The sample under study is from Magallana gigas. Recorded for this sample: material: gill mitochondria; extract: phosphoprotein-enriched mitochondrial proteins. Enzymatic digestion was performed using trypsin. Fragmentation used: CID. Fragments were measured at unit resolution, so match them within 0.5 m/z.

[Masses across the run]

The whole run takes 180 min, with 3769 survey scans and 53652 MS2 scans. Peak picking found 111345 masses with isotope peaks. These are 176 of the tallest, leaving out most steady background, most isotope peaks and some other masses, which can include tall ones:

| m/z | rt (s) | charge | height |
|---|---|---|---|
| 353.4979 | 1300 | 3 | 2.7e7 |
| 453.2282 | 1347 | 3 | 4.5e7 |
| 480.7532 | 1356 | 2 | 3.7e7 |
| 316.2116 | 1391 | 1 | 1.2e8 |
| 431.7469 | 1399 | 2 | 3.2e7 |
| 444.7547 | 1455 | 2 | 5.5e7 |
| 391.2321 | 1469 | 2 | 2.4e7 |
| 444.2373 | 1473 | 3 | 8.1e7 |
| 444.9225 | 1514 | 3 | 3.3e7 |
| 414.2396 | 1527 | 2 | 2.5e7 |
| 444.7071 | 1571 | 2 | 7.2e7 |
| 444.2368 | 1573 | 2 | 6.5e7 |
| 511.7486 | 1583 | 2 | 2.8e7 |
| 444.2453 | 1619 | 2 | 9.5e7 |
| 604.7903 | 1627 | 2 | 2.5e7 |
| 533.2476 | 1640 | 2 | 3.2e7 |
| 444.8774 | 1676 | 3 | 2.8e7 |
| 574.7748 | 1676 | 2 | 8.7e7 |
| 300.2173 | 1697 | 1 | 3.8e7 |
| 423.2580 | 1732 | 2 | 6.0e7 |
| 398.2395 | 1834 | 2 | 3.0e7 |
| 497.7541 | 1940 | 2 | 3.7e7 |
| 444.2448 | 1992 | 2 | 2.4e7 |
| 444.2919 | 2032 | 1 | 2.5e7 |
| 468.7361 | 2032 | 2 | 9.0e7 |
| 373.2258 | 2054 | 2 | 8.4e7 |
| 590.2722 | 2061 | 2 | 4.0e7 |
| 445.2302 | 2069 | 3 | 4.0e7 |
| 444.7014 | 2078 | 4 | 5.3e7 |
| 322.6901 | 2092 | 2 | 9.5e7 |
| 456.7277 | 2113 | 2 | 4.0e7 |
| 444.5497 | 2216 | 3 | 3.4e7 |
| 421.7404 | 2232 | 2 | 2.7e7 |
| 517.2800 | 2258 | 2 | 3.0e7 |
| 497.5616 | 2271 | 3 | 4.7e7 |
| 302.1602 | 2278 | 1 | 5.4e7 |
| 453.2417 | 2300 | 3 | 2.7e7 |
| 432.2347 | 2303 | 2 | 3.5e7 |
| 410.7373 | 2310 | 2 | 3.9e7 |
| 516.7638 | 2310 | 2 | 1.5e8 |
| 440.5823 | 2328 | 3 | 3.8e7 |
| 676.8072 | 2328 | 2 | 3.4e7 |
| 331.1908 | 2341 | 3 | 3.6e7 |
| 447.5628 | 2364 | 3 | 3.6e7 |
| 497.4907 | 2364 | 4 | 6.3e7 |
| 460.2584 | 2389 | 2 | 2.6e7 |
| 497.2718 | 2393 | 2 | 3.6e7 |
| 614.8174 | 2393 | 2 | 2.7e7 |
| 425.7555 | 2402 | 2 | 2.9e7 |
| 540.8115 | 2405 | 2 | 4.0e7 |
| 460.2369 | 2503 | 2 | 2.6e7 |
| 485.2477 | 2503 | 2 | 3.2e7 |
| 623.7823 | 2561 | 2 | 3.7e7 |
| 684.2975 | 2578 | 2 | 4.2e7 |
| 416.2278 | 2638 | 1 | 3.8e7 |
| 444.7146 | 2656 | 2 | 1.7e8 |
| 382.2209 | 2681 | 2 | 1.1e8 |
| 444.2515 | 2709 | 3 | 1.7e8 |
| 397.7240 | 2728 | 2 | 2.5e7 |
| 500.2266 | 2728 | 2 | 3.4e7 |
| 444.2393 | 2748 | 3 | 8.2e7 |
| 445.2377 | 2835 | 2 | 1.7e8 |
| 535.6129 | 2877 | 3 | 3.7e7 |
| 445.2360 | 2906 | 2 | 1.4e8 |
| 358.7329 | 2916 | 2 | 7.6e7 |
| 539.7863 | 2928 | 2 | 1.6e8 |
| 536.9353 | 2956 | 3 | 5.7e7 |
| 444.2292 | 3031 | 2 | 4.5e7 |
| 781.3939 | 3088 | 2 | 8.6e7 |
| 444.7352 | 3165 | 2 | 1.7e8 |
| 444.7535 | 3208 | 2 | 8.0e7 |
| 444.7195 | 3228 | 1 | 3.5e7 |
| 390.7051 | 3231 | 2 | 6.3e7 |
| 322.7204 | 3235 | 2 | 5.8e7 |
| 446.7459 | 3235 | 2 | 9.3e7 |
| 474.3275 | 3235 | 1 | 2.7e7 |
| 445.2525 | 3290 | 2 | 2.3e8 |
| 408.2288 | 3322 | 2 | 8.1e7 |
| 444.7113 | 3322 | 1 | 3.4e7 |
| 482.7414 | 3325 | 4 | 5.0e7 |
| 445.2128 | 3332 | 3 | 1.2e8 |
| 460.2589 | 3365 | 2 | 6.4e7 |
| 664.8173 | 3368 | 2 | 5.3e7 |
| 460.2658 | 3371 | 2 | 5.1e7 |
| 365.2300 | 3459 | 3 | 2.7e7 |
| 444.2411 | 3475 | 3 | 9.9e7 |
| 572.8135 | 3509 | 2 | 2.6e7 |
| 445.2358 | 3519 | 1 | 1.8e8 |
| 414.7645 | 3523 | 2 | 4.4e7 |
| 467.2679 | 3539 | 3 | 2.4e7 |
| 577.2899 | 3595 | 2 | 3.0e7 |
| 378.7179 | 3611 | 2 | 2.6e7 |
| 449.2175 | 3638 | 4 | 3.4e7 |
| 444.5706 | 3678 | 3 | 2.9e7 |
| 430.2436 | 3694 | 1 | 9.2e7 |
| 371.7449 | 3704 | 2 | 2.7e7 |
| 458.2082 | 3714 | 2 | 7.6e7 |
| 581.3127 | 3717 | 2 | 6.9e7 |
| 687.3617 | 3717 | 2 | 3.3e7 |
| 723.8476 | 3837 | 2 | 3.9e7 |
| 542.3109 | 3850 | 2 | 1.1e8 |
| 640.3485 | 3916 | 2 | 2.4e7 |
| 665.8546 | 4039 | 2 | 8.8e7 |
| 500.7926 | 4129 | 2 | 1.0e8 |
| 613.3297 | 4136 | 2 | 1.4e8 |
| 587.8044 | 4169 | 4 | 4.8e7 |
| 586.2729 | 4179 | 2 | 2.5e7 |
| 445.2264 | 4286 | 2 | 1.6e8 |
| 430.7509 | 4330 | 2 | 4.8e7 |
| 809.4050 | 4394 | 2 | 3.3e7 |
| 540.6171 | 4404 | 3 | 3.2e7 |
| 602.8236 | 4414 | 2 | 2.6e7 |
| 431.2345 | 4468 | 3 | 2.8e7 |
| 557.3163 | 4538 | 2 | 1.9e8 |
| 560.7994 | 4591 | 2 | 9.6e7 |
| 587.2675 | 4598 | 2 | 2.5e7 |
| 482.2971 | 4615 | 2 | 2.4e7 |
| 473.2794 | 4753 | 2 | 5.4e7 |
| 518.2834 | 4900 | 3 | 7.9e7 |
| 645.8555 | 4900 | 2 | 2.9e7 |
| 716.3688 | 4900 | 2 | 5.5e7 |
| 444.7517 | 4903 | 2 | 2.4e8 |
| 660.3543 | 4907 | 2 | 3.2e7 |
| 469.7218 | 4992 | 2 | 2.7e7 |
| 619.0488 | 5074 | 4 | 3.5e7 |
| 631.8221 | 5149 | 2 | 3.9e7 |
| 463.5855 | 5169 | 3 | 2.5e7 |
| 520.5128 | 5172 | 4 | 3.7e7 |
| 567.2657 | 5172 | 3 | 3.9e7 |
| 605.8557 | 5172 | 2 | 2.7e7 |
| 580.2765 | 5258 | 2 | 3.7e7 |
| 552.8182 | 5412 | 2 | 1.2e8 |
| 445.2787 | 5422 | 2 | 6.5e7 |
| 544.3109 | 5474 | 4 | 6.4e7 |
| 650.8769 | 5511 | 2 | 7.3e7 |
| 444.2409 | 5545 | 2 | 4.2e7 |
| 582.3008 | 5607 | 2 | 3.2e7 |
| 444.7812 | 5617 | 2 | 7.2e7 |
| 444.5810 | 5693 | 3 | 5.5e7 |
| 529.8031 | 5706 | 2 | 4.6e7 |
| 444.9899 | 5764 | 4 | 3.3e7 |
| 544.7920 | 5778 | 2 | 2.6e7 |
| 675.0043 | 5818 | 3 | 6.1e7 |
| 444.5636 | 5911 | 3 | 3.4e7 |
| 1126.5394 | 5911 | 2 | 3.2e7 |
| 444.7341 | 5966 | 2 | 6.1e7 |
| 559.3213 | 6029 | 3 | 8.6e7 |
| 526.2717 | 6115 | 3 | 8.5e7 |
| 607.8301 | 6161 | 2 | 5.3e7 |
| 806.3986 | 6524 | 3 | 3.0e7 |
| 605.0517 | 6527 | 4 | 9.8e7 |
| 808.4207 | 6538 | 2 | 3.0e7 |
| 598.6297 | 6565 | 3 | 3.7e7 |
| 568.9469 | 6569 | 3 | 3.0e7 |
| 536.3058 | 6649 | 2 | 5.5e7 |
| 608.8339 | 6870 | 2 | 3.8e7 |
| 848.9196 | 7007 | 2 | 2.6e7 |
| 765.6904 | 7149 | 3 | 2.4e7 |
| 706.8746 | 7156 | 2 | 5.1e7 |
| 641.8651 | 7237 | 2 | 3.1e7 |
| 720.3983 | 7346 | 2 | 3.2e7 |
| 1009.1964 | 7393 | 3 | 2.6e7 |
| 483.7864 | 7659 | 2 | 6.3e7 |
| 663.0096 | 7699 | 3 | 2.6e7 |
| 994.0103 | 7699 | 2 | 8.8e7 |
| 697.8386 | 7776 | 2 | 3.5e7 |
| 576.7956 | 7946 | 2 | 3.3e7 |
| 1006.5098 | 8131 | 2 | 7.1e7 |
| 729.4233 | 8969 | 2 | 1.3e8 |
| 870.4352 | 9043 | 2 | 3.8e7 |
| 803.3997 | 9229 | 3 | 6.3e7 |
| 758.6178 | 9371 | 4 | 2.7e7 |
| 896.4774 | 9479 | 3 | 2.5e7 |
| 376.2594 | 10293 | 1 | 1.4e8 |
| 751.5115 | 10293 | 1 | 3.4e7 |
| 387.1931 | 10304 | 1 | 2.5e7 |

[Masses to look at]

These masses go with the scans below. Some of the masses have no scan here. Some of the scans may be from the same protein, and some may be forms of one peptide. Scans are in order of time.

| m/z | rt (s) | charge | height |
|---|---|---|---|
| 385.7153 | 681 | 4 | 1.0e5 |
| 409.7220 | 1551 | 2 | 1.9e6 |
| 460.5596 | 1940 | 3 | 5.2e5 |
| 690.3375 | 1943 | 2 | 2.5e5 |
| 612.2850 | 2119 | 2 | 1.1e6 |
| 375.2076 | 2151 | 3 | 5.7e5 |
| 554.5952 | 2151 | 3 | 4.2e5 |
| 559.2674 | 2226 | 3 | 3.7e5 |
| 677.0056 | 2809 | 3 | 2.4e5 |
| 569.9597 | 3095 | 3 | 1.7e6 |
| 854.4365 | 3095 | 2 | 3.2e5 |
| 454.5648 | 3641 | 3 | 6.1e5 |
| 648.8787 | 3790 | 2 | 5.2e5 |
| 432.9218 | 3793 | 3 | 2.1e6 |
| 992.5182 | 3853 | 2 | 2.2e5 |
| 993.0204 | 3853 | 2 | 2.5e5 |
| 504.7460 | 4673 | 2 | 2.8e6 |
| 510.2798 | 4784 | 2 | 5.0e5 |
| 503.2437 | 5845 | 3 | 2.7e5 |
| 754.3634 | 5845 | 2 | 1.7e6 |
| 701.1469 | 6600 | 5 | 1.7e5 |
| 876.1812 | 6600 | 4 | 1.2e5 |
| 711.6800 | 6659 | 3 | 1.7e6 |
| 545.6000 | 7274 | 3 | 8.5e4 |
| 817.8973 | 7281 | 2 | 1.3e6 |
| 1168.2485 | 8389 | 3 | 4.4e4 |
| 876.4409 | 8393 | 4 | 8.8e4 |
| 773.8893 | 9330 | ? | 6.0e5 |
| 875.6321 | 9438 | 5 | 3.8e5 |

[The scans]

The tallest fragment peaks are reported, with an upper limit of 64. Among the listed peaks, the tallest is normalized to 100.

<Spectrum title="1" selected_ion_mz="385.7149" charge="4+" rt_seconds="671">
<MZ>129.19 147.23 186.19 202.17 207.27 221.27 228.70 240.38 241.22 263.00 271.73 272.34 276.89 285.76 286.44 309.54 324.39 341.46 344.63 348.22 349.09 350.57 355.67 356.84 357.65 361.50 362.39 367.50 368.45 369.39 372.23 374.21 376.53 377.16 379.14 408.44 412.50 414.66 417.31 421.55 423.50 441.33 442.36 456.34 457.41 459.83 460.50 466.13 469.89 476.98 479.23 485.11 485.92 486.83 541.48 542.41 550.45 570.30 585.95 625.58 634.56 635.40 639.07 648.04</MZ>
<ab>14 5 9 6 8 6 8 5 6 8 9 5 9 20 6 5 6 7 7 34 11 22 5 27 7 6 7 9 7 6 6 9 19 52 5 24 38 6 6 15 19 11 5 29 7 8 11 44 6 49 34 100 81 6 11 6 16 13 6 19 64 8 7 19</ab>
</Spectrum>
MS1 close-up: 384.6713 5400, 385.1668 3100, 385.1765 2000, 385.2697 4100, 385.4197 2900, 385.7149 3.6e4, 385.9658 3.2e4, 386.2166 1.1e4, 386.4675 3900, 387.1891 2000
Peak labels:
147.23 y1 +K
456.34 y4 +PLV
228.70 y4++
421.55 y7++ +EQK
550.45 y9++ +EE
367.50 y9+++
585.95 y10++ +A
634.56 y11++ +P
466.13 y12+++ +K
485.11 y13+++ +G
441.33 b5
570.30 b6 +E
285.76 b6++
350.57 b7++ +E
414.66 b8++ +E
648.04 b12++
129.19 y1-H2O
457.41 y4 isotope
Interpretation: SGKPAEEEQKPLVK, 99%

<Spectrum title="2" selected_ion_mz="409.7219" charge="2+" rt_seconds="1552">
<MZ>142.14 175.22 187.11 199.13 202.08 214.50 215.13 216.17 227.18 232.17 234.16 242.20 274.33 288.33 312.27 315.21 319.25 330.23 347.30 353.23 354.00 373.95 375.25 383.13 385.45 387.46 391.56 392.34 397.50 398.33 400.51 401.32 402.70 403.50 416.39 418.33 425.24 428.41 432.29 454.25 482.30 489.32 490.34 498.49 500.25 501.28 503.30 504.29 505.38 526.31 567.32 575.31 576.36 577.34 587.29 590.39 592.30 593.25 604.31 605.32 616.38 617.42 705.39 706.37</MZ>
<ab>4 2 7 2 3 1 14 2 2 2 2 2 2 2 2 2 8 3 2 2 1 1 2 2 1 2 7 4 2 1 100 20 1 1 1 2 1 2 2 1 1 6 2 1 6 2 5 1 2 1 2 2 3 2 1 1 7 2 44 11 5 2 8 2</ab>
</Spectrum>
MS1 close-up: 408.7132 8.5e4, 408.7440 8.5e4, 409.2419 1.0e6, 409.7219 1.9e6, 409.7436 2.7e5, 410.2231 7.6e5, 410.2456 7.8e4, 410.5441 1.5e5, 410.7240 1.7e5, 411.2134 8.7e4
Peak labels:
319.25 y3 +SGR
432.29 y4 +L
489.32 y5 +G
604.31 y6 +D
705.39 y7 +T
215.13 b2 +IT
330.23 b3 +D
500.25 b5 +GL
187.11 a2
616.38 a7
400.51 p-H2O++
490.34 y5 isotope
501.28 b5 isotope
605.32 y6 isotope
706.37 y7 isotope
Interpretation: ITDGLSGR, 99%

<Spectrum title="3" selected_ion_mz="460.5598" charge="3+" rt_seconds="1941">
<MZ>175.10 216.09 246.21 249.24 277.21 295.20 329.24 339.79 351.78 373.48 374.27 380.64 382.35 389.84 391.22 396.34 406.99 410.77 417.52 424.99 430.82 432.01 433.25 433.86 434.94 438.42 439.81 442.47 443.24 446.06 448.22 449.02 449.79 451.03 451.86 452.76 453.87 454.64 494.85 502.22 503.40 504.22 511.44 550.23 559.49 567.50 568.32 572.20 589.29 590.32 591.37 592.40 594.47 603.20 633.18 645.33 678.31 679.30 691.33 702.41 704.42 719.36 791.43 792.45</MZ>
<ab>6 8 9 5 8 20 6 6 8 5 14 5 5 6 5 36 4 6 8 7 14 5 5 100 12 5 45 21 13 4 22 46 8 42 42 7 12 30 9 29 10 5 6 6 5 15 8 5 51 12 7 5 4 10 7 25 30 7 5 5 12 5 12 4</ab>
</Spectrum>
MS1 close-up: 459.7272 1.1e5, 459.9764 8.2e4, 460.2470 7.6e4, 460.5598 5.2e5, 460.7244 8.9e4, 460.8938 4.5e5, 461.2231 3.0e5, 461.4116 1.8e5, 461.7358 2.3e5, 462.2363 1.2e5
Peak labels:
175.10 y1 +R
246.21 y2 +A
374.27 y3 +Q
502.22 y4 +Q
589.29 y5 +S
295.20 y5++
702.41 y6 +L
351.78 y6++
550.23 b4
678.31 b5 +Q
339.79 b5++
791.43 b6 +L
396.34 b6++
439.81 b7++ +S
430.82 b7-H2O++
494.85 b8-H2O++
603.20 b10++ or y10-H2O++
454.64 p-H2O+++
503.40 y4 isotope
590.32 y5 isotope
679.30 b5 isotope
792.45 b6 isotope
Interpretation: RYDDQLSQQAR, 99%

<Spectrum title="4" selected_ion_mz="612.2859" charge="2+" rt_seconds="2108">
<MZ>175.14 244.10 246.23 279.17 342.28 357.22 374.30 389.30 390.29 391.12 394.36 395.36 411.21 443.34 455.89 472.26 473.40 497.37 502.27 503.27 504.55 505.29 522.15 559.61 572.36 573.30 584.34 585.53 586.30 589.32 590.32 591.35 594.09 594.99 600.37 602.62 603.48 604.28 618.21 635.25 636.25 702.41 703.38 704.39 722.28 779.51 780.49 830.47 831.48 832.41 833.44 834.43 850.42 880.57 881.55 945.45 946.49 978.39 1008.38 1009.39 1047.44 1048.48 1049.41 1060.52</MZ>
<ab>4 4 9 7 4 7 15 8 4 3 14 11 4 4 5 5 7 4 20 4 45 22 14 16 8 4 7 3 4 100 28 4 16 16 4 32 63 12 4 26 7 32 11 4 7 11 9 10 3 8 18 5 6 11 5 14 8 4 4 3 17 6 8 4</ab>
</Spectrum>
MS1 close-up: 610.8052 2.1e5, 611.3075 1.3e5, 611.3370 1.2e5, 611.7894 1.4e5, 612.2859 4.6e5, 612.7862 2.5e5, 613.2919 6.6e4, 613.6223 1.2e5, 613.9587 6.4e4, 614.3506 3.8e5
Against scan 3, the neutral mass is about 156.10 Da lighter. Shared peaks include scan 3's y1, y2, y3, y4, y5 and y6. Shifted by that mass: that scan's b5 to 522.15 (b4 here), b6 to 635.25 (b5 here).
Peak labels:
175.14 y1 +R
246.23 y2 +A
374.30 y3 +Q
502.27 y4 +Q
589.32 y5 +S
702.41 y6 +L
830.47 y7 +Q
945.45 y8 +D
473.40 y8++
1060.52 y9 +D
279.17 b2 +YD
522.15 b4 +DQ
635.25 b5 +L
722.28 b6 +S
850.42 b7 +Q
978.39 b8 +Q
1049.41 b9 +A
357.22 y3-NH3
572.36 y5-NH3
505.29 b4-NH3
618.21 b5-NH3
832.41 b7-H2O
833.44 b7-NH3
603.48 p-H2O++
503.27 y4 isotope
573.30 y5-NH3 isotope
590.32 y5 isotope
636.25 b5 isotope
703.38 y6 isotope
831.48 y7 isotope
834.43 b7-NH3 isotope
946.49 y8 isotope
Interpretation: YDDQLSQQAR, 99%

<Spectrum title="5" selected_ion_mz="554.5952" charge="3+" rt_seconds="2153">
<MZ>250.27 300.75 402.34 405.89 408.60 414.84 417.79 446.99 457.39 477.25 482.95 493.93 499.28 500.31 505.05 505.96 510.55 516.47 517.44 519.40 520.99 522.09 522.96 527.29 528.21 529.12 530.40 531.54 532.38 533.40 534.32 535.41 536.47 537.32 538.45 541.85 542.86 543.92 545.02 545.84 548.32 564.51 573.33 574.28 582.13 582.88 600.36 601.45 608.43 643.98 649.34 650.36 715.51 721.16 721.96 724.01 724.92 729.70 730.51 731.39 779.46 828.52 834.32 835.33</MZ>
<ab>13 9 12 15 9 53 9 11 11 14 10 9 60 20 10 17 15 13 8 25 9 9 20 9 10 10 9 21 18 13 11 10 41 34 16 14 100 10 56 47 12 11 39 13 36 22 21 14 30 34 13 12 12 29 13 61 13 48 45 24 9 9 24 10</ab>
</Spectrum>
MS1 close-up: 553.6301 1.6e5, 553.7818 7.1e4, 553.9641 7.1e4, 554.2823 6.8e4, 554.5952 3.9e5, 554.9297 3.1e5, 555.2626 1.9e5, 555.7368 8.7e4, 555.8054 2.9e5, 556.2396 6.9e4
Peak labels:
402.34 y4
499.28 y5 +P
600.36 y6 +T
828.52 y8 +PM
414.84 y8++
608.43 y12++
643.98 y13++ +A
724.01 y14++ +C[Carbamidomethyl]
834.32 b8
417.79 b8++
582.13 b11++ +PMT
500.31 y5 isotope
835.33 b8 isotope
Interpretation: NTC[Carbamidomethyl]AGDKSPMTPGGLR, 99%

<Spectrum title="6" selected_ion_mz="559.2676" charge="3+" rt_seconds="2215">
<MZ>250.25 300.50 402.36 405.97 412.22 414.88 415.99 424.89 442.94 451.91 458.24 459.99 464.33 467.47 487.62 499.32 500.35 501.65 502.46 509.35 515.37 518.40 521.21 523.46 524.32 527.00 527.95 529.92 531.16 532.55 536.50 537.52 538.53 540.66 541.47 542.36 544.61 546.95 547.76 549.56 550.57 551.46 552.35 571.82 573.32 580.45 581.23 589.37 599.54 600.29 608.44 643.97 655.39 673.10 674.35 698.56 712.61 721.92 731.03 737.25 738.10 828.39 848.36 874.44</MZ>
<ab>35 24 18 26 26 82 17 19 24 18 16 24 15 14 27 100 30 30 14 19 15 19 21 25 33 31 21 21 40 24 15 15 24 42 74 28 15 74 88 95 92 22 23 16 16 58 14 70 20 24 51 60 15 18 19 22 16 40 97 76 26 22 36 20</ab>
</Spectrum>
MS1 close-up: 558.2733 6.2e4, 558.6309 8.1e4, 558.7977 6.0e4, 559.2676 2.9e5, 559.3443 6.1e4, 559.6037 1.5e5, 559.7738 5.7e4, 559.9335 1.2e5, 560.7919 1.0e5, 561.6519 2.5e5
Against scan 5, the neutral mass is about 14.02 Da heavier. The peaks in common include scan 5's y4, y5, y6, y8, y8++, y12++ and y13++. Moved by the same mass, divided by the ion's charge: that scan's b8 to 848.36, b8++ to 424.89, b11++ to 589.37, y14++ to 731.03.
Peak labels:
402.36 y4
499.32 y5 +P
600.29 y6 +T
828.39 y8 +PM
414.88 y8++
458.24 y9++ +S
608.44 y12++ +GDK
643.97 y13++ +A
731.03 y14++ +C[Propionamide]
518.40 b5
848.36 b8 +DKS
424.89 b8++
589.37 b11++ +PMT
500.35 y5 isotope
Interpretation: NTC[Propionamide]AGDKSPMTPGGLR, 70%

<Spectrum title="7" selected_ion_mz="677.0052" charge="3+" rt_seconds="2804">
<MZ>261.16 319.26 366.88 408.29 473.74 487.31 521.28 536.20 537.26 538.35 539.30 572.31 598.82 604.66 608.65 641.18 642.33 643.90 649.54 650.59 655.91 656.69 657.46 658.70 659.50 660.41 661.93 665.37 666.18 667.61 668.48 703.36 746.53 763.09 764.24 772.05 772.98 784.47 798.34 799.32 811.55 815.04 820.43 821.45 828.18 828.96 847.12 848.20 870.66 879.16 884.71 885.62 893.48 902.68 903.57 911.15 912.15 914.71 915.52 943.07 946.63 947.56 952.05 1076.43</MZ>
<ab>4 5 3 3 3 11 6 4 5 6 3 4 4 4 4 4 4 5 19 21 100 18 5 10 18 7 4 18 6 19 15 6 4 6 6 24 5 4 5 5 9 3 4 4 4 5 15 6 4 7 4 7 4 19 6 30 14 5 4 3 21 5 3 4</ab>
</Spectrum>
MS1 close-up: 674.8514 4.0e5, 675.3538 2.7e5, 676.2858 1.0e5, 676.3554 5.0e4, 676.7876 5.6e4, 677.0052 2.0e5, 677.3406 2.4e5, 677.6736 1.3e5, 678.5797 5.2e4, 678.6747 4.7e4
Peak labels:
487.31 y4
703.36 y6 +TD
811.55 y14++
847.12 y15++ +A
911.15 y16++ +Q
408.29 b4
521.28 b5 +L
649.54 b6 +Q
821.45 b8 +TA
772.05 b14++
319.26 b3-H2O
946.63 y8 or y17++
Interpretation: HAQALQTAM[Oxidation]DDKTDILNK, 99%

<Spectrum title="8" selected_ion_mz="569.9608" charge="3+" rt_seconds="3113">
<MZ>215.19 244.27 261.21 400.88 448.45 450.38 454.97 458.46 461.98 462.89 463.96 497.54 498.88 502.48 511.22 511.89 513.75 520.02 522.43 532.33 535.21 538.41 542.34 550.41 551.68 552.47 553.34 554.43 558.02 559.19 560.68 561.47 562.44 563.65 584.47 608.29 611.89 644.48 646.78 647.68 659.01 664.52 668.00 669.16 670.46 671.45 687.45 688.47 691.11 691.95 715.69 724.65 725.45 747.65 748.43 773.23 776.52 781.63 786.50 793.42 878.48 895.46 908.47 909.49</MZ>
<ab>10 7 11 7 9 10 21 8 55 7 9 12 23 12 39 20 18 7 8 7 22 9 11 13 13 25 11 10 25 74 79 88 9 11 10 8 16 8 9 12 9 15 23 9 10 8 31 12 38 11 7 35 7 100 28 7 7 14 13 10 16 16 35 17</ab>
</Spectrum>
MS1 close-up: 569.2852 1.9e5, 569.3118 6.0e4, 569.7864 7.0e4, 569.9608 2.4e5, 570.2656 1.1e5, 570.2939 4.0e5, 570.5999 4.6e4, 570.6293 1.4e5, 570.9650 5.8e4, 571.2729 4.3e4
Peak labels:
261.21 y2 +NK
559.19 y5 +GQI
687.45 y6 +Q
400.88 y7++ +I
458.46 y8++ +D
644.48 y11++ +ENE
550.41 b5
664.52 b6 +N
793.42 b7 +E
908.47 b8 +D
454.97 b8++
511.22 b9++ +I
668.00 b12++ +QGQ
724.65 b13++ +I
781.63 b14++ +N
244.27 y2-NH3
542.34 y5-NH3
532.33 b5-H2O
776.52 b7-NH3
715.69 b13-H2O++
522.43 a5
502.48 y4 or b9-H2O++
688.47 y6 isotope
909.49 b8 isotope
Interpretation: HAVIENEDIQGQINK, 99%

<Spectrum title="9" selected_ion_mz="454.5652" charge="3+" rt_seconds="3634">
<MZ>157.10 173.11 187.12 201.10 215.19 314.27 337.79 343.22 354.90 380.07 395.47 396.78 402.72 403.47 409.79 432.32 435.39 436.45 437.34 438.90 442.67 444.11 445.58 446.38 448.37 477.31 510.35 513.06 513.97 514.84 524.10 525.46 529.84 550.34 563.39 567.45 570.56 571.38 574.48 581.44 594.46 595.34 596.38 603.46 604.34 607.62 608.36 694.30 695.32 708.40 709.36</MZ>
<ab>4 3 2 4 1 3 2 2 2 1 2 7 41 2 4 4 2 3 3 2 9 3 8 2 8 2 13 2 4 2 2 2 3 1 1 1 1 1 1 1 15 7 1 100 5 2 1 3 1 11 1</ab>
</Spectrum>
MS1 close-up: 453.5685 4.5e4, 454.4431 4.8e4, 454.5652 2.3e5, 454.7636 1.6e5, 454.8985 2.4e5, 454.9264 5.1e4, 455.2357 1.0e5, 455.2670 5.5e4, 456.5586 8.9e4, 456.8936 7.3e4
Peak labels:
337.79 y5++
510.35 y8++ +TED
603.46 y9++ +W
402.72 y9+++
444.11 b4
529.84 b9++
442.67 b8-H2O++
594.46 b10++ or y9-H2O++
Interpretation: GVWTEDTLRER, 98%

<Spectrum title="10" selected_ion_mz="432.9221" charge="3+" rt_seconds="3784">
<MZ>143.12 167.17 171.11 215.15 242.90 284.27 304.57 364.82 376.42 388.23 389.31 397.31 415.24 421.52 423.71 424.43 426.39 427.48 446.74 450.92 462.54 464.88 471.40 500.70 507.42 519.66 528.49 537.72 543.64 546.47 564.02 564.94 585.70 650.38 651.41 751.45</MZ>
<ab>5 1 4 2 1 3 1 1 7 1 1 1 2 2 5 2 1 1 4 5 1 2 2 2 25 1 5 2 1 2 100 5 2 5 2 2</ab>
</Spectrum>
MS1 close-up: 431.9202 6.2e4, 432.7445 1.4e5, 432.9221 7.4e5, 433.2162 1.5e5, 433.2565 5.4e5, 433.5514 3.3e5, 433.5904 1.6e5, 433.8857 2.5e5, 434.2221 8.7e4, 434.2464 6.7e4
Peak labels:
546.47 y4
450.92 y7++ +KPE
564.02 y9++ +IL
171.11 b2 +GI
284.27 b3 +I
751.45 b7
143.12 a2
507.42 y8++ or b5-H2O
Interpretation: GIILKPELEER, 99%

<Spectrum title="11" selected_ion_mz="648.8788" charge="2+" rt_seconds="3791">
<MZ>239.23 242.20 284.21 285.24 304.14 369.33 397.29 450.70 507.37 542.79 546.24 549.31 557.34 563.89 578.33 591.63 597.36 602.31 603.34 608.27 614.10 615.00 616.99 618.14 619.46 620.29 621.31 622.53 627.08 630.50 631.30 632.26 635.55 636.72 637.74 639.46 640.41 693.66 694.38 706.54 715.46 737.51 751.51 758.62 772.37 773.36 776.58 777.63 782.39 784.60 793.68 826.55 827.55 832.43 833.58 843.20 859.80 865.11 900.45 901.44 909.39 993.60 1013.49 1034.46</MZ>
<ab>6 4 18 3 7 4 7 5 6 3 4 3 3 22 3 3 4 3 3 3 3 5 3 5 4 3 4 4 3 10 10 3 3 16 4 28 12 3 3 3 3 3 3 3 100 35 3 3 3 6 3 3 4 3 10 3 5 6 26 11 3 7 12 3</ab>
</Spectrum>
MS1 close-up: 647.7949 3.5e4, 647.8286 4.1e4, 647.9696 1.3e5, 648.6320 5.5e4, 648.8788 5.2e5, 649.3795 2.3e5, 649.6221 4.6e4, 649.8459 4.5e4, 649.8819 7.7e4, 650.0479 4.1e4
The same neutral mass as scan 10, in a different charge state and at about the same time. The peaks in common include that scan's b3, b7, y4 and y9++.
Peak labels:
304.14 y2 +ER
546.24 y4 +LE
772.37 y6 +PE
900.45 y7 +K
1013.49 y8 +L
563.89 y9++ +I
284.21 b3 +GII
397.29 b4 +L
751.51 b7 +KPE
993.60 b9 +LE
369.33 a4
773.36 y6 isotope
901.44 y7 isotope
Interpretation: GIILKPELEER, 99%

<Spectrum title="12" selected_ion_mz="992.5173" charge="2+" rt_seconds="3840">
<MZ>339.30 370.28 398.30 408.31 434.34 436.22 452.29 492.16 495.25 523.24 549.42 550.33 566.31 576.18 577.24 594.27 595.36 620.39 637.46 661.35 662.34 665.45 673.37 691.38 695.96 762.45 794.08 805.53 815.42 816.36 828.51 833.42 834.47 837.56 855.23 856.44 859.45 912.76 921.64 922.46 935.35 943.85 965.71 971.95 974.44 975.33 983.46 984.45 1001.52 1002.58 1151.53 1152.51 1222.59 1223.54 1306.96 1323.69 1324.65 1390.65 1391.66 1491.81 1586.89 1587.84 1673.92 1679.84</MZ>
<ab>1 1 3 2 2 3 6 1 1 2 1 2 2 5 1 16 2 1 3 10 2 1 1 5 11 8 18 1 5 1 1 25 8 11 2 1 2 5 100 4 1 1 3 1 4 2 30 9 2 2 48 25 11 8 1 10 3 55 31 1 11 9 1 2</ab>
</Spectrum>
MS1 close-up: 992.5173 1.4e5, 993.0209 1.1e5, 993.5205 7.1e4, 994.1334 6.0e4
Peak labels:
436.22 y4
661.35 y7 +PAG
1151.53 y12
1222.59 y13 +A
1390.65 y15 +PA
695.96 y15++
1586.89 y17 +PV
794.08 y17++
837.56 y18++ +S
921.64 y20++ +PA
398.30 b5
495.25 b6 +P
594.27 b7 +V
691.38 b8 +P
762.45 b9 +A
833.42 b10 +A
1001.52 b12 +PA
1323.69 b15 +PPQ
1491.81 b17 +PA
1679.84 b19 +GM
673.37 b8-H2O
815.42 b10-H2O
566.31 a7
595.36 b7 isotope
662.34 y7 isotope
816.36 b10-H2O isotope
834.47 b10 isotope
1152.51 y12 isotope
1223.54 y13 isotope
1324.65 b15 isotope
1391.66 y15 isotope
1587.84 y17 isotope
Interpretation: AAPASPVPAAPAPPQPAGMSAK, 99%

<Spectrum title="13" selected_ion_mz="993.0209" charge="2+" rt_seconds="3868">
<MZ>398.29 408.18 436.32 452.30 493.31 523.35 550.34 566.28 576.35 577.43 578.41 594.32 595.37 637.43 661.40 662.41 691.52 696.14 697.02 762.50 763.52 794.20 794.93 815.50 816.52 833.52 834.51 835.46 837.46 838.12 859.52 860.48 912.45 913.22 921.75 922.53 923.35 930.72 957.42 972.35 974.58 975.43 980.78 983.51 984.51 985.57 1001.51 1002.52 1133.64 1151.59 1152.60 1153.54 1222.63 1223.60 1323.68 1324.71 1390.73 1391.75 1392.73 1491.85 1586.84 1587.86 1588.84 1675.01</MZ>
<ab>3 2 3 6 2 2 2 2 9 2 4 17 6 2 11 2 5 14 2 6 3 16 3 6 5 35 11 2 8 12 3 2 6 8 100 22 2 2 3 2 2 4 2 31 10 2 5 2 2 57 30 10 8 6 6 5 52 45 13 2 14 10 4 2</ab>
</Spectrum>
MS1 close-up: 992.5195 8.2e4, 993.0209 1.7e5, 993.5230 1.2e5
Peak labels:
436.32 y4
493.31 y5 +G
661.40 y7 +PA
1151.59 y12
1222.63 y13 +A
1390.73 y15 +PA
696.14 y15++
1586.84 y17 +PV
794.20 y17++
837.46 y18++ +S
921.75 y20++ +PA
398.29 b5
594.32 b7 +PV
691.52 b8 +P
762.50 b9 +A
833.52 b10 +A
1001.51 b12 +PA
1323.68 b15 +PPQ
1491.85 b17 +PA
1133.64 y12-H2O
576.35 b7-H2O
815.50 b10-H2O
577.43 b7-H2O isotope
595.37 b7 isotope
662.41 y7 isotope
763.52 b9 isotope
834.51 b10 isotope
1002.52 b12 isotope
1152.60 y12 isotope
1223.60 y13 isotope
1324.71 b15 isotope
1391.75 y15 isotope
1587.86 y17 isotope
Interpretation: AAPASPVPAAPAPPQPAGMSAK with an M+1 precursor, 99%

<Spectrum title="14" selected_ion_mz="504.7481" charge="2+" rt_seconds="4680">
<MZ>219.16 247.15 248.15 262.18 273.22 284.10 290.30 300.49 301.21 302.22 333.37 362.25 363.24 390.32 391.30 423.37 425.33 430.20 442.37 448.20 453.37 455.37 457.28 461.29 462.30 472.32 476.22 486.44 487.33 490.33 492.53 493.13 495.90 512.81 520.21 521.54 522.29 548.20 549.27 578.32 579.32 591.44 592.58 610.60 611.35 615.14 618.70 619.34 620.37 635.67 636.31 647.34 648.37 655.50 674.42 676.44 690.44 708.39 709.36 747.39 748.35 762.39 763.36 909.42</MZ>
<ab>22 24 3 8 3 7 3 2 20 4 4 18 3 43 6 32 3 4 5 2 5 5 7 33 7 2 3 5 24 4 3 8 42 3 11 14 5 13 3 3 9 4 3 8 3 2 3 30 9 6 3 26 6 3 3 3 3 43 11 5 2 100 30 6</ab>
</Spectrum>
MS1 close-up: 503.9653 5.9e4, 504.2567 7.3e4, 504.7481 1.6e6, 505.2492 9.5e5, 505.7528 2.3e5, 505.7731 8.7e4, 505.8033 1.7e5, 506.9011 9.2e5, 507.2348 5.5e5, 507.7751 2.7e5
Peak labels:
262.18 y2 +SR
390.32 y4 +GA
461.29 y5 +A
647.34 y6 +W
762.39 y7 +D
909.42 y8 +F
247.15 b2 +VF
362.25 b3 +D
548.20 b4 +W
619.34 b5 +A
676.44 b6 +G
747.39 b7 +A
219.16 a2
495.90 p-H2O++
363.24 b3 isotope
391.30 y4 isotope
462.30 y5 isotope
549.27 b4 isotope
620.37 b5 isotope
748.35 b7 isotope
763.36 y7 isotope
Interpretation: VFDWAGASR, 99%

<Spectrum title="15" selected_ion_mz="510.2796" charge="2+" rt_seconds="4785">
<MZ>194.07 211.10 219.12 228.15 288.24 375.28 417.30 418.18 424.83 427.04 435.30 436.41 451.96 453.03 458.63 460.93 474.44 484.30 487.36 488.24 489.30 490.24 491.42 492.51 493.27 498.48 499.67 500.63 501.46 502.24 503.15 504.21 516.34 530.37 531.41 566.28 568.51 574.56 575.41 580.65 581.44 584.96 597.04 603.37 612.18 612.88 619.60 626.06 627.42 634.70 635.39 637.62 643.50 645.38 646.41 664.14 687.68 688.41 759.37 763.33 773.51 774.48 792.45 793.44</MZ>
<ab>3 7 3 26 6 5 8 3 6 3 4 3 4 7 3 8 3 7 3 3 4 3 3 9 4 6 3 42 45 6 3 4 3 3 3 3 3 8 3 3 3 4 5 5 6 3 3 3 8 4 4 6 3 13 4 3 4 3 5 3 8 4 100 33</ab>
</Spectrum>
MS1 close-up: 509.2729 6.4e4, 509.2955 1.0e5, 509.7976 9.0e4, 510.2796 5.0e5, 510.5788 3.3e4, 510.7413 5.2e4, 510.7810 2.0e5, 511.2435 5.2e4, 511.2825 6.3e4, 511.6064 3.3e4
Peak labels:
288.24 y2 +LR
417.30 y3 +E
516.34 y4 +V
645.38 y5 +E
792.45 y6 +F
460.93 y7++ +Q
228.15 b2 +VQ
375.28 b3 +F
504.21 b4 +E
603.37 b5 +V
627.42 y5-H2O
211.10 b2-NH3
501.46 p-H2O++
418.18 y3 isotope
646.41 y5 isotope
793.44 y6 isotope
Interpretation: VQFEVELR, 99%

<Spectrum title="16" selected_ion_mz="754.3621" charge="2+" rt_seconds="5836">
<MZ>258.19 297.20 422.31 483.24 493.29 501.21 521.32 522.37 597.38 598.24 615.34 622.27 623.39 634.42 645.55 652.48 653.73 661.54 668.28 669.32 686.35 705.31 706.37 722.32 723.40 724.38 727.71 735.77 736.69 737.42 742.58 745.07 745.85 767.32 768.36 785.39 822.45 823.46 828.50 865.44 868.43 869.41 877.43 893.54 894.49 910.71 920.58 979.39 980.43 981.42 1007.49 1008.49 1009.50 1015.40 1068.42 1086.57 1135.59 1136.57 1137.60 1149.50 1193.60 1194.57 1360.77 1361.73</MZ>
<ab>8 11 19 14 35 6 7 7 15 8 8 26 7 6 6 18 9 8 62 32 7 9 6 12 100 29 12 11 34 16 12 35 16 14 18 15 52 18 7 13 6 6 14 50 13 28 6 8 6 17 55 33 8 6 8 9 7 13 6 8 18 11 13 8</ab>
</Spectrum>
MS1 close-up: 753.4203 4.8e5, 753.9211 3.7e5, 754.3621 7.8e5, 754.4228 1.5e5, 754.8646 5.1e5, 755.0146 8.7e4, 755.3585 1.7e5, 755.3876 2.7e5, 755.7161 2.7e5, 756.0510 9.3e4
Peak labels:
422.31 y3 +FQK
493.29 y4 +A
622.27 y5 +E
723.40 y6 +T
822.45 y7 +V
893.54 y8 +A
1007.49 y9 +N
1193.60 y10 +W
661.54 y11++ +Q
501.21 b4
615.34 b5 +N
686.35 b6 +A
785.39 b7 +V
1015.40 b9 +TE
1086.57 b10 +A
258.19 y2-NH3
705.31 y6-H2O
652.48 y11-H2O++
1360.77 y12-H2O
297.20 b3-H2O
483.24 b4-H2O
668.28 b6-H2O
767.32 b7-H2O
768.36 b7-NH3
868.43 b8-H2O
1068.42 b10-H2O
597.38 y10++ or b5-H2O
745.07 p-H2O++
623.39 y5 isotope
669.32 b6-H2O isotope
724.38 y6 isotope
823.46 y7 isotope
894.49 y8 isotope
1008.49 y9 isotope
1194.57 y10 isotope
1361.73 y12-H2O isotope
Interpretation: EGQWNAVTEAFQK, 99%

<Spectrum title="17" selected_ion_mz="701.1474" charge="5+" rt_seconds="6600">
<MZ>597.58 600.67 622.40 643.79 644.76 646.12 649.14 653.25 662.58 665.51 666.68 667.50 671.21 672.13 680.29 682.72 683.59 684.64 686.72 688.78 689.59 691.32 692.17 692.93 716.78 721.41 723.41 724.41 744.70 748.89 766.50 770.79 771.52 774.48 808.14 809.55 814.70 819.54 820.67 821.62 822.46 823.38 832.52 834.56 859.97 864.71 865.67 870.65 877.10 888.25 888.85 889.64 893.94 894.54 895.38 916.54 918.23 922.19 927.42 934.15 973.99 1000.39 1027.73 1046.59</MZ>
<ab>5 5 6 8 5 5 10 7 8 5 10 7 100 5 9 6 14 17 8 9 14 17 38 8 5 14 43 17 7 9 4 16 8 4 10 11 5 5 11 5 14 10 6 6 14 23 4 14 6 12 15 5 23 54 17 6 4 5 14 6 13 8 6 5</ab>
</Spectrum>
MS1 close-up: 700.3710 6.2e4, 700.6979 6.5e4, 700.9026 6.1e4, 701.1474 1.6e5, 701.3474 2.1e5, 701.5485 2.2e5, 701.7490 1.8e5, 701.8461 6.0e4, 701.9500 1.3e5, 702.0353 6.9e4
Compared with scan 16, this peptide measures about 1993.99 Da heavier. Shared peaks include that scan's y5, y6 and y7.
Peak labels:
622.40 y5
723.41 y6 +T
822.46 y7 +V
820.67 b15++
894.54 y23+++ or b24+++
724.41 y6 isotope
Interpretation: HAQALQTAMDDKTDILNKEGQWNAVTEAFQK, 98%

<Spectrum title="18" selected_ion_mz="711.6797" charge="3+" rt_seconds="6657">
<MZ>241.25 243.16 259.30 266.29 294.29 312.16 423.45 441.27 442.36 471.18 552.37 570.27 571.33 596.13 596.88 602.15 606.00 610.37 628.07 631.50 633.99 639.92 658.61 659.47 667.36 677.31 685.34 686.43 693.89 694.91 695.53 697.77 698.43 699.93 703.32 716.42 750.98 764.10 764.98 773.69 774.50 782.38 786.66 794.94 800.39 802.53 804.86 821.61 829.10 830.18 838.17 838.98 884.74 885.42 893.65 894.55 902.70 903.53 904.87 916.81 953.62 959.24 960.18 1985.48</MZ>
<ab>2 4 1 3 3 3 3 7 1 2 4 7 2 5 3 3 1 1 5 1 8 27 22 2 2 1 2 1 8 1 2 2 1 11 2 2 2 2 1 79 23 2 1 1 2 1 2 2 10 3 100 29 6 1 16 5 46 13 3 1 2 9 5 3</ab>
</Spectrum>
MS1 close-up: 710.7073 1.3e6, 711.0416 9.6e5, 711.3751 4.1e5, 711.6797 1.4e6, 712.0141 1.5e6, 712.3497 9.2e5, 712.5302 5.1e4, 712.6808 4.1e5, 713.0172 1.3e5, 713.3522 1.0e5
Peak labels:
423.45 y7++
658.61 y11++
773.69 y13++ +DD
838.17 y14++ +E
902.70 y15++ +E
602.15 y15+++
959.24 y16++ +L
639.92 y16+++
703.32 b6
829.10 y14-H2O++
893.65 y15-H2O++
312.16 b3-H2O
441.27 b4-H2O
442.36 b4-H2O isotope
Interpretation: ESLEEDDPELMSIIKQEK, 90%

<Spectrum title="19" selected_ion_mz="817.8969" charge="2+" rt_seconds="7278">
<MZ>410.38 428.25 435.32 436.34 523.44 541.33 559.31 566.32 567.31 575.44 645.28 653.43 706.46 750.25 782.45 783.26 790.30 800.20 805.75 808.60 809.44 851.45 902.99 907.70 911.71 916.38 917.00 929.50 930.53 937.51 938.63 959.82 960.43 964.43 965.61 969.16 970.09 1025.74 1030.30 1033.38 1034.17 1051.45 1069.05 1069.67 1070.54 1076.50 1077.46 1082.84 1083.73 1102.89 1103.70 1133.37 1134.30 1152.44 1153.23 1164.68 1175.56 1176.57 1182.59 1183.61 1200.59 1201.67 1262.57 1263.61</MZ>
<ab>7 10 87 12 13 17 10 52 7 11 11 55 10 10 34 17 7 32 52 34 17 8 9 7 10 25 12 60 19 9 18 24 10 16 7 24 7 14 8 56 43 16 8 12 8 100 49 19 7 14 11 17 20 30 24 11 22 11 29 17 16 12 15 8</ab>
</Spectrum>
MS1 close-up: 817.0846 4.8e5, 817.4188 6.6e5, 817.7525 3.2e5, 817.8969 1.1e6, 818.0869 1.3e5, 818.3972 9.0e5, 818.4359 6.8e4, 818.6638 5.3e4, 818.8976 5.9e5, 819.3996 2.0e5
Peak labels:
435.32 y3 +PYR
566.32 y4 +M
653.43 y5 +S
782.45 y6 +E
929.50 y7 +F
1076.50 y8 +F
1175.56 y9 +V
1262.57 y10 +S
559.31 b6
706.46 b7 +F
1069.67 b10 +FES
1200.59 b11 +M
541.33 b6-H2O
1182.59 b11-H2O
808.60 p-H2O++
436.34 y3 isotope
567.31 y4 isotope
783.26 y6 isotope
930.53 y7 isotope
1070.54 b10 isotope
1077.46 y8 isotope
1176.57 y9 isotope
1183.61 b11-H2O isotope
1201.67 b11 isotope
1263.61 y10 isotope
Interpretation: ISATSVFFESMPYR, 99%

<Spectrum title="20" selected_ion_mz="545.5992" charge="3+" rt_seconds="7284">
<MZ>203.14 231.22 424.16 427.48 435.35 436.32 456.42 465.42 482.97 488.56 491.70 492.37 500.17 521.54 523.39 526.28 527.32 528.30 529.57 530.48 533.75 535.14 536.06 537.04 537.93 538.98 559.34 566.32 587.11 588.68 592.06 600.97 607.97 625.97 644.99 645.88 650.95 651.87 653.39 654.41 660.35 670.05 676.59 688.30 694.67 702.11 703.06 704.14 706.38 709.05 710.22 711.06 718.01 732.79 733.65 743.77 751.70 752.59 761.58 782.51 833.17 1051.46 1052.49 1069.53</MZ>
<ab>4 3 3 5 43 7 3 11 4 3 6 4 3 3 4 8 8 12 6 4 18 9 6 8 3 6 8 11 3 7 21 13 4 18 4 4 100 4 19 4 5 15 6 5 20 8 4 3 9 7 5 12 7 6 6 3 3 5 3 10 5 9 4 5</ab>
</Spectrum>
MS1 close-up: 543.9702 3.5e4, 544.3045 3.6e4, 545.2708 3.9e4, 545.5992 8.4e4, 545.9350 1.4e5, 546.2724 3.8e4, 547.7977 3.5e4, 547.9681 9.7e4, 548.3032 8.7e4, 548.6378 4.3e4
Same neutral mass as scan 19, in a different charge state and at about the same time. Shared peaks include scan 19's b6, b7, b10, y3, y4, y5 and y6.
Peak labels:
435.35 y3 +PYR
566.32 y4 +M
653.39 y5 +S
782.51 y6 +E
465.42 y7++ +F
718.01 y12++
761.58 y13++ +S
559.34 b6
706.38 b7 +F
427.48 b8++ +F
1069.53 b10 +ES
535.14 b10++
600.97 b11++ +M
592.06 b11-H2O++
436.32 y3 isotope
654.41 y5 isotope
Interpretation: ISATSVFFESMPYR, 99%

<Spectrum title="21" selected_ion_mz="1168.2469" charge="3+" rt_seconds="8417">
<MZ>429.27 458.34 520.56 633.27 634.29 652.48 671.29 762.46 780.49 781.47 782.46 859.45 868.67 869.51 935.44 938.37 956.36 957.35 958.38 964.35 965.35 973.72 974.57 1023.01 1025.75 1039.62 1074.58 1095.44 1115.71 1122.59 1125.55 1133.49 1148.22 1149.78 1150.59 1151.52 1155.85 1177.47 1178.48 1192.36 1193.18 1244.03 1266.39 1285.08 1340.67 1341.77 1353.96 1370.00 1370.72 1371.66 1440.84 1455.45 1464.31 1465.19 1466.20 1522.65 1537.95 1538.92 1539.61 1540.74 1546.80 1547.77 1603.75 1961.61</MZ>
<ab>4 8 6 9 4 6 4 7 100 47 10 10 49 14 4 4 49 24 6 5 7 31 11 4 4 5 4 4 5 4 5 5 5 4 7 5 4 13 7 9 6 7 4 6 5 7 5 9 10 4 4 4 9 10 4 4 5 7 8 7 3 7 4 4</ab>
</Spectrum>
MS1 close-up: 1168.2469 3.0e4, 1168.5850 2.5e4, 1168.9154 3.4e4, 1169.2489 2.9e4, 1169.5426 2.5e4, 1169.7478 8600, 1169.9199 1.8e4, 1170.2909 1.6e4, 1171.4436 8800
Peak labels:
458.34 y4
780.49 y7 +PPK
1039.62 y10 +GSD
868.67 y17++
973.72 y19++ +PL
1023.01 y20++ +V
1192.36 y24++
1341.77 y28++
1370.00 y29++ +G
1464.31 y31++ +GM
1537.95 y32++ +F
429.27 b3 +[Acetyl]-SWL
633.27 b5 +FG
935.44 b9
1177.47 b12 +GQG
762.46 y7-H2O
859.45 y17-H2O++
1539.61 b16-H2O
634.29 b5 isotope
781.47 y7 isotope
1178.48 b12 isotope
Interpretation: [Acetyl]-SWLFGMGGGGQGPPSVPLPPSDGKDGSDPPKPLTK, 90%

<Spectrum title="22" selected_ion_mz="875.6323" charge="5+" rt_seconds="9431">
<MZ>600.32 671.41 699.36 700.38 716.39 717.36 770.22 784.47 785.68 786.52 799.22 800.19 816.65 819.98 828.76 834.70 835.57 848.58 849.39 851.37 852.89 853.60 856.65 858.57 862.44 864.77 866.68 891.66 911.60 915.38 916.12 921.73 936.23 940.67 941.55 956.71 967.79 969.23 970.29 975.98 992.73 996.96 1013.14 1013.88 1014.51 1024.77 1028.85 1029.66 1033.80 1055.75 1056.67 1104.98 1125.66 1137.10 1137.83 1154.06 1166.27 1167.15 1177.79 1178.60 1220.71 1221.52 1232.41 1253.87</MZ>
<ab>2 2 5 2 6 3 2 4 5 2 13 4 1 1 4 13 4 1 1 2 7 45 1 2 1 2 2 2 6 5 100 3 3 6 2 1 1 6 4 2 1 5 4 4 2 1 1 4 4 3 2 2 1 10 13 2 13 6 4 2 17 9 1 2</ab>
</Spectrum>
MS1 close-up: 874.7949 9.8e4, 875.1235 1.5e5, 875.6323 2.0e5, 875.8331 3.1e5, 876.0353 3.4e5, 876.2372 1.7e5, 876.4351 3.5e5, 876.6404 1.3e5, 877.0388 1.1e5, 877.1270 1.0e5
Peak labels:
799.22 y15++
834.70 y16++ +A
1177.79 y22++
1137.10 y30+++
1220.71 y32+++ +YS
716.39 b6
600.32 b5-NH3
699.36 b6-NH3
1166.27 y31+++ or b19-NH3++
700.38 b6-NH3 isotope
717.36 b6 isotope
Interpretation: LMEENVYSPFQEYVYKPVMDMIAGSGKPAEEEQKPLVK, 90%

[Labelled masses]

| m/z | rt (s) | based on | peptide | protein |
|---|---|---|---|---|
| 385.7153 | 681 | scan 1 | SGKPAEEEQKPLVK | MICOS complex subunit MIC60 (A0A8W8IMY3) |
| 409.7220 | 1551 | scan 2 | ITDGLSGR | ATPase family AAA domain-containing protein 3 (K1QPX1) |
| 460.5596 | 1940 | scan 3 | RYDDQLSQQAR | ATPase family AAA domain-containing protein 3 (K1QPX1) |
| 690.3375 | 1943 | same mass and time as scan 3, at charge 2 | RYDDQLSQQAR | ATPase family AAA domain-containing protein 3 (K1QPX1) |
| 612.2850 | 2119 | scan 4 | YDDQLSQQAR | ATPase family AAA domain-containing protein 3 (K1QPX1) |
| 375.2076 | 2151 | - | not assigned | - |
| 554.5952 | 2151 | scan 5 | NTC[Carbamidomethyl]AGDKSPMTPGGLR | Serine hydroxymethyltransferase (K1QCY0) |
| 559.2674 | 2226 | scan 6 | NTC[Propionamide]AGDKSPMTPGGLR (uncertain) | Serine hydroxymethyltransferase (K1QCY0), if the peptide is right |
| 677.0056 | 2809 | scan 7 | HAQALQTAM[Oxidation]DDKTDILNK | MICOS complex subunit MIC60 (A0A8W8IMY3) |
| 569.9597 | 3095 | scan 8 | HAVIENEDIQGQINK | Serine hydroxymethyltransferase (K1QCY0) |
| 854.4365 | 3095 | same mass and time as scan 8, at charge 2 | HAVIENEDIQGQINK | Serine hydroxymethyltransferase (K1QCY0) |
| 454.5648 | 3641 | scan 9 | GVWTEDTLRER | MICOS complex subunit MIC60 (A0A8W8IMY3) |
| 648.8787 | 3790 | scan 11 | GIILKPELEER | ATPase family AAA domain-containing protein 3 (K1QPX1) |
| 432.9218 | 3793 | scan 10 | GIILKPELEER | ATPase family AAA domain-containing protein 3 (K1QPX1) |
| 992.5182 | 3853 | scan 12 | AAPASPVPAAPAPPQPAGMSAK | MICOS complex subunit MIC60 (A0A8W8IMY3) |
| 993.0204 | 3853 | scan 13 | AAPASPVPAAPAPPQPAGMSAK with an M+1 precursor | MICOS complex subunit MIC60 (A0A8W8IMY3) |
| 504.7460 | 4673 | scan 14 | VFDWAGASR | ATPase family AAA domain-containing protein 3 (K1QPX1) |
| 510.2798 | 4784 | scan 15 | VQFEVELR | MICOS complex subunit MIC60 (A0A8W8IMY3) |
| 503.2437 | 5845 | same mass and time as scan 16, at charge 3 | EGQWNAVTEAFQK | MICOS complex subunit MIC60 (A0A8W8IMY3) |
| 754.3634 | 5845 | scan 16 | EGQWNAVTEAFQK | MICOS complex subunit MIC60 (A0A8W8IMY3) |
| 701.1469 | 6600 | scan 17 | HAQALQTAMDDKTDILNKEGQWNAVTEAFQK | MICOS complex subunit MIC60 (A0A8W8IMY3) |
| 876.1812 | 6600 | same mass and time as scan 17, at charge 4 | HAQALQTAMDDKTDILNKEGQWNAVTEAFQK | MICOS complex subunit MIC60 (A0A8W8IMY3) |
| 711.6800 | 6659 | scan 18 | ESLEEDDPELMSIIKQEK | Serine hydroxymethyltransferase (K1QCY0) |
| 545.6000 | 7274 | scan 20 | ISATSVFFESMPYR | Serine hydroxymethyltransferase (K1QCY0) |
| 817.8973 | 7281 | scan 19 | ISATSVFFESMPYR | Serine hydroxymethyltransferase (K1QCY0) |
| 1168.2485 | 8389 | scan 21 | [Acetyl]-SWLFGMGGGGQGPPSVPLPPSDGKDGSDPPKPLTK | ATPase family AAA domain-containing protein 3 (K1QPX1) |
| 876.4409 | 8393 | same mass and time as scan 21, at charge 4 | [Acetyl]-SWLFGMGGGGQGPPSVPLPPSDGKDGSDPPKPLTK | ATPase family AAA domain-containing protein 3 (K1QPX1) |
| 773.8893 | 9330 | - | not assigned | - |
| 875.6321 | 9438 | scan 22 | LMEENVYSPFQEYVYKPVMDMIAGSGKPAEEEQKPLVK | MICOS complex subunit MIC60 (A0A8W8IMY3) |

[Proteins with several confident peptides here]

- Scans 1, 7, 9, 12, 13, 15, 16, 17 and 22: 8 peptides of MICOS complex subunit MIC60 (A0A8W8IMY3, Magallana gigas). These scans cover residues 67-104, 124-145, 202-232, 414-421 and 559-569 of its 691 residues.
- Scans 2, 3, 4, 10, 11, 14 and 21: 6 peptides of ATPase family AAA domain-containing protein 3 (CGI_10006763, K1QPX1, Magallana gigas). These scans cover residues 2-36, 134-144, 311-321, 389-397 and 514-521 of its 608 residues.
- Scans 5, 8, 18, 19 and 20: 4 peptides of Serine hydroxymethyltransferase (CGI_10008707, K1QCY0, Magallana gigas). These scans cover residues 33-50, 169-182, 395-410 and 455-469 of its 489 residues. Scan 6 may belong here too.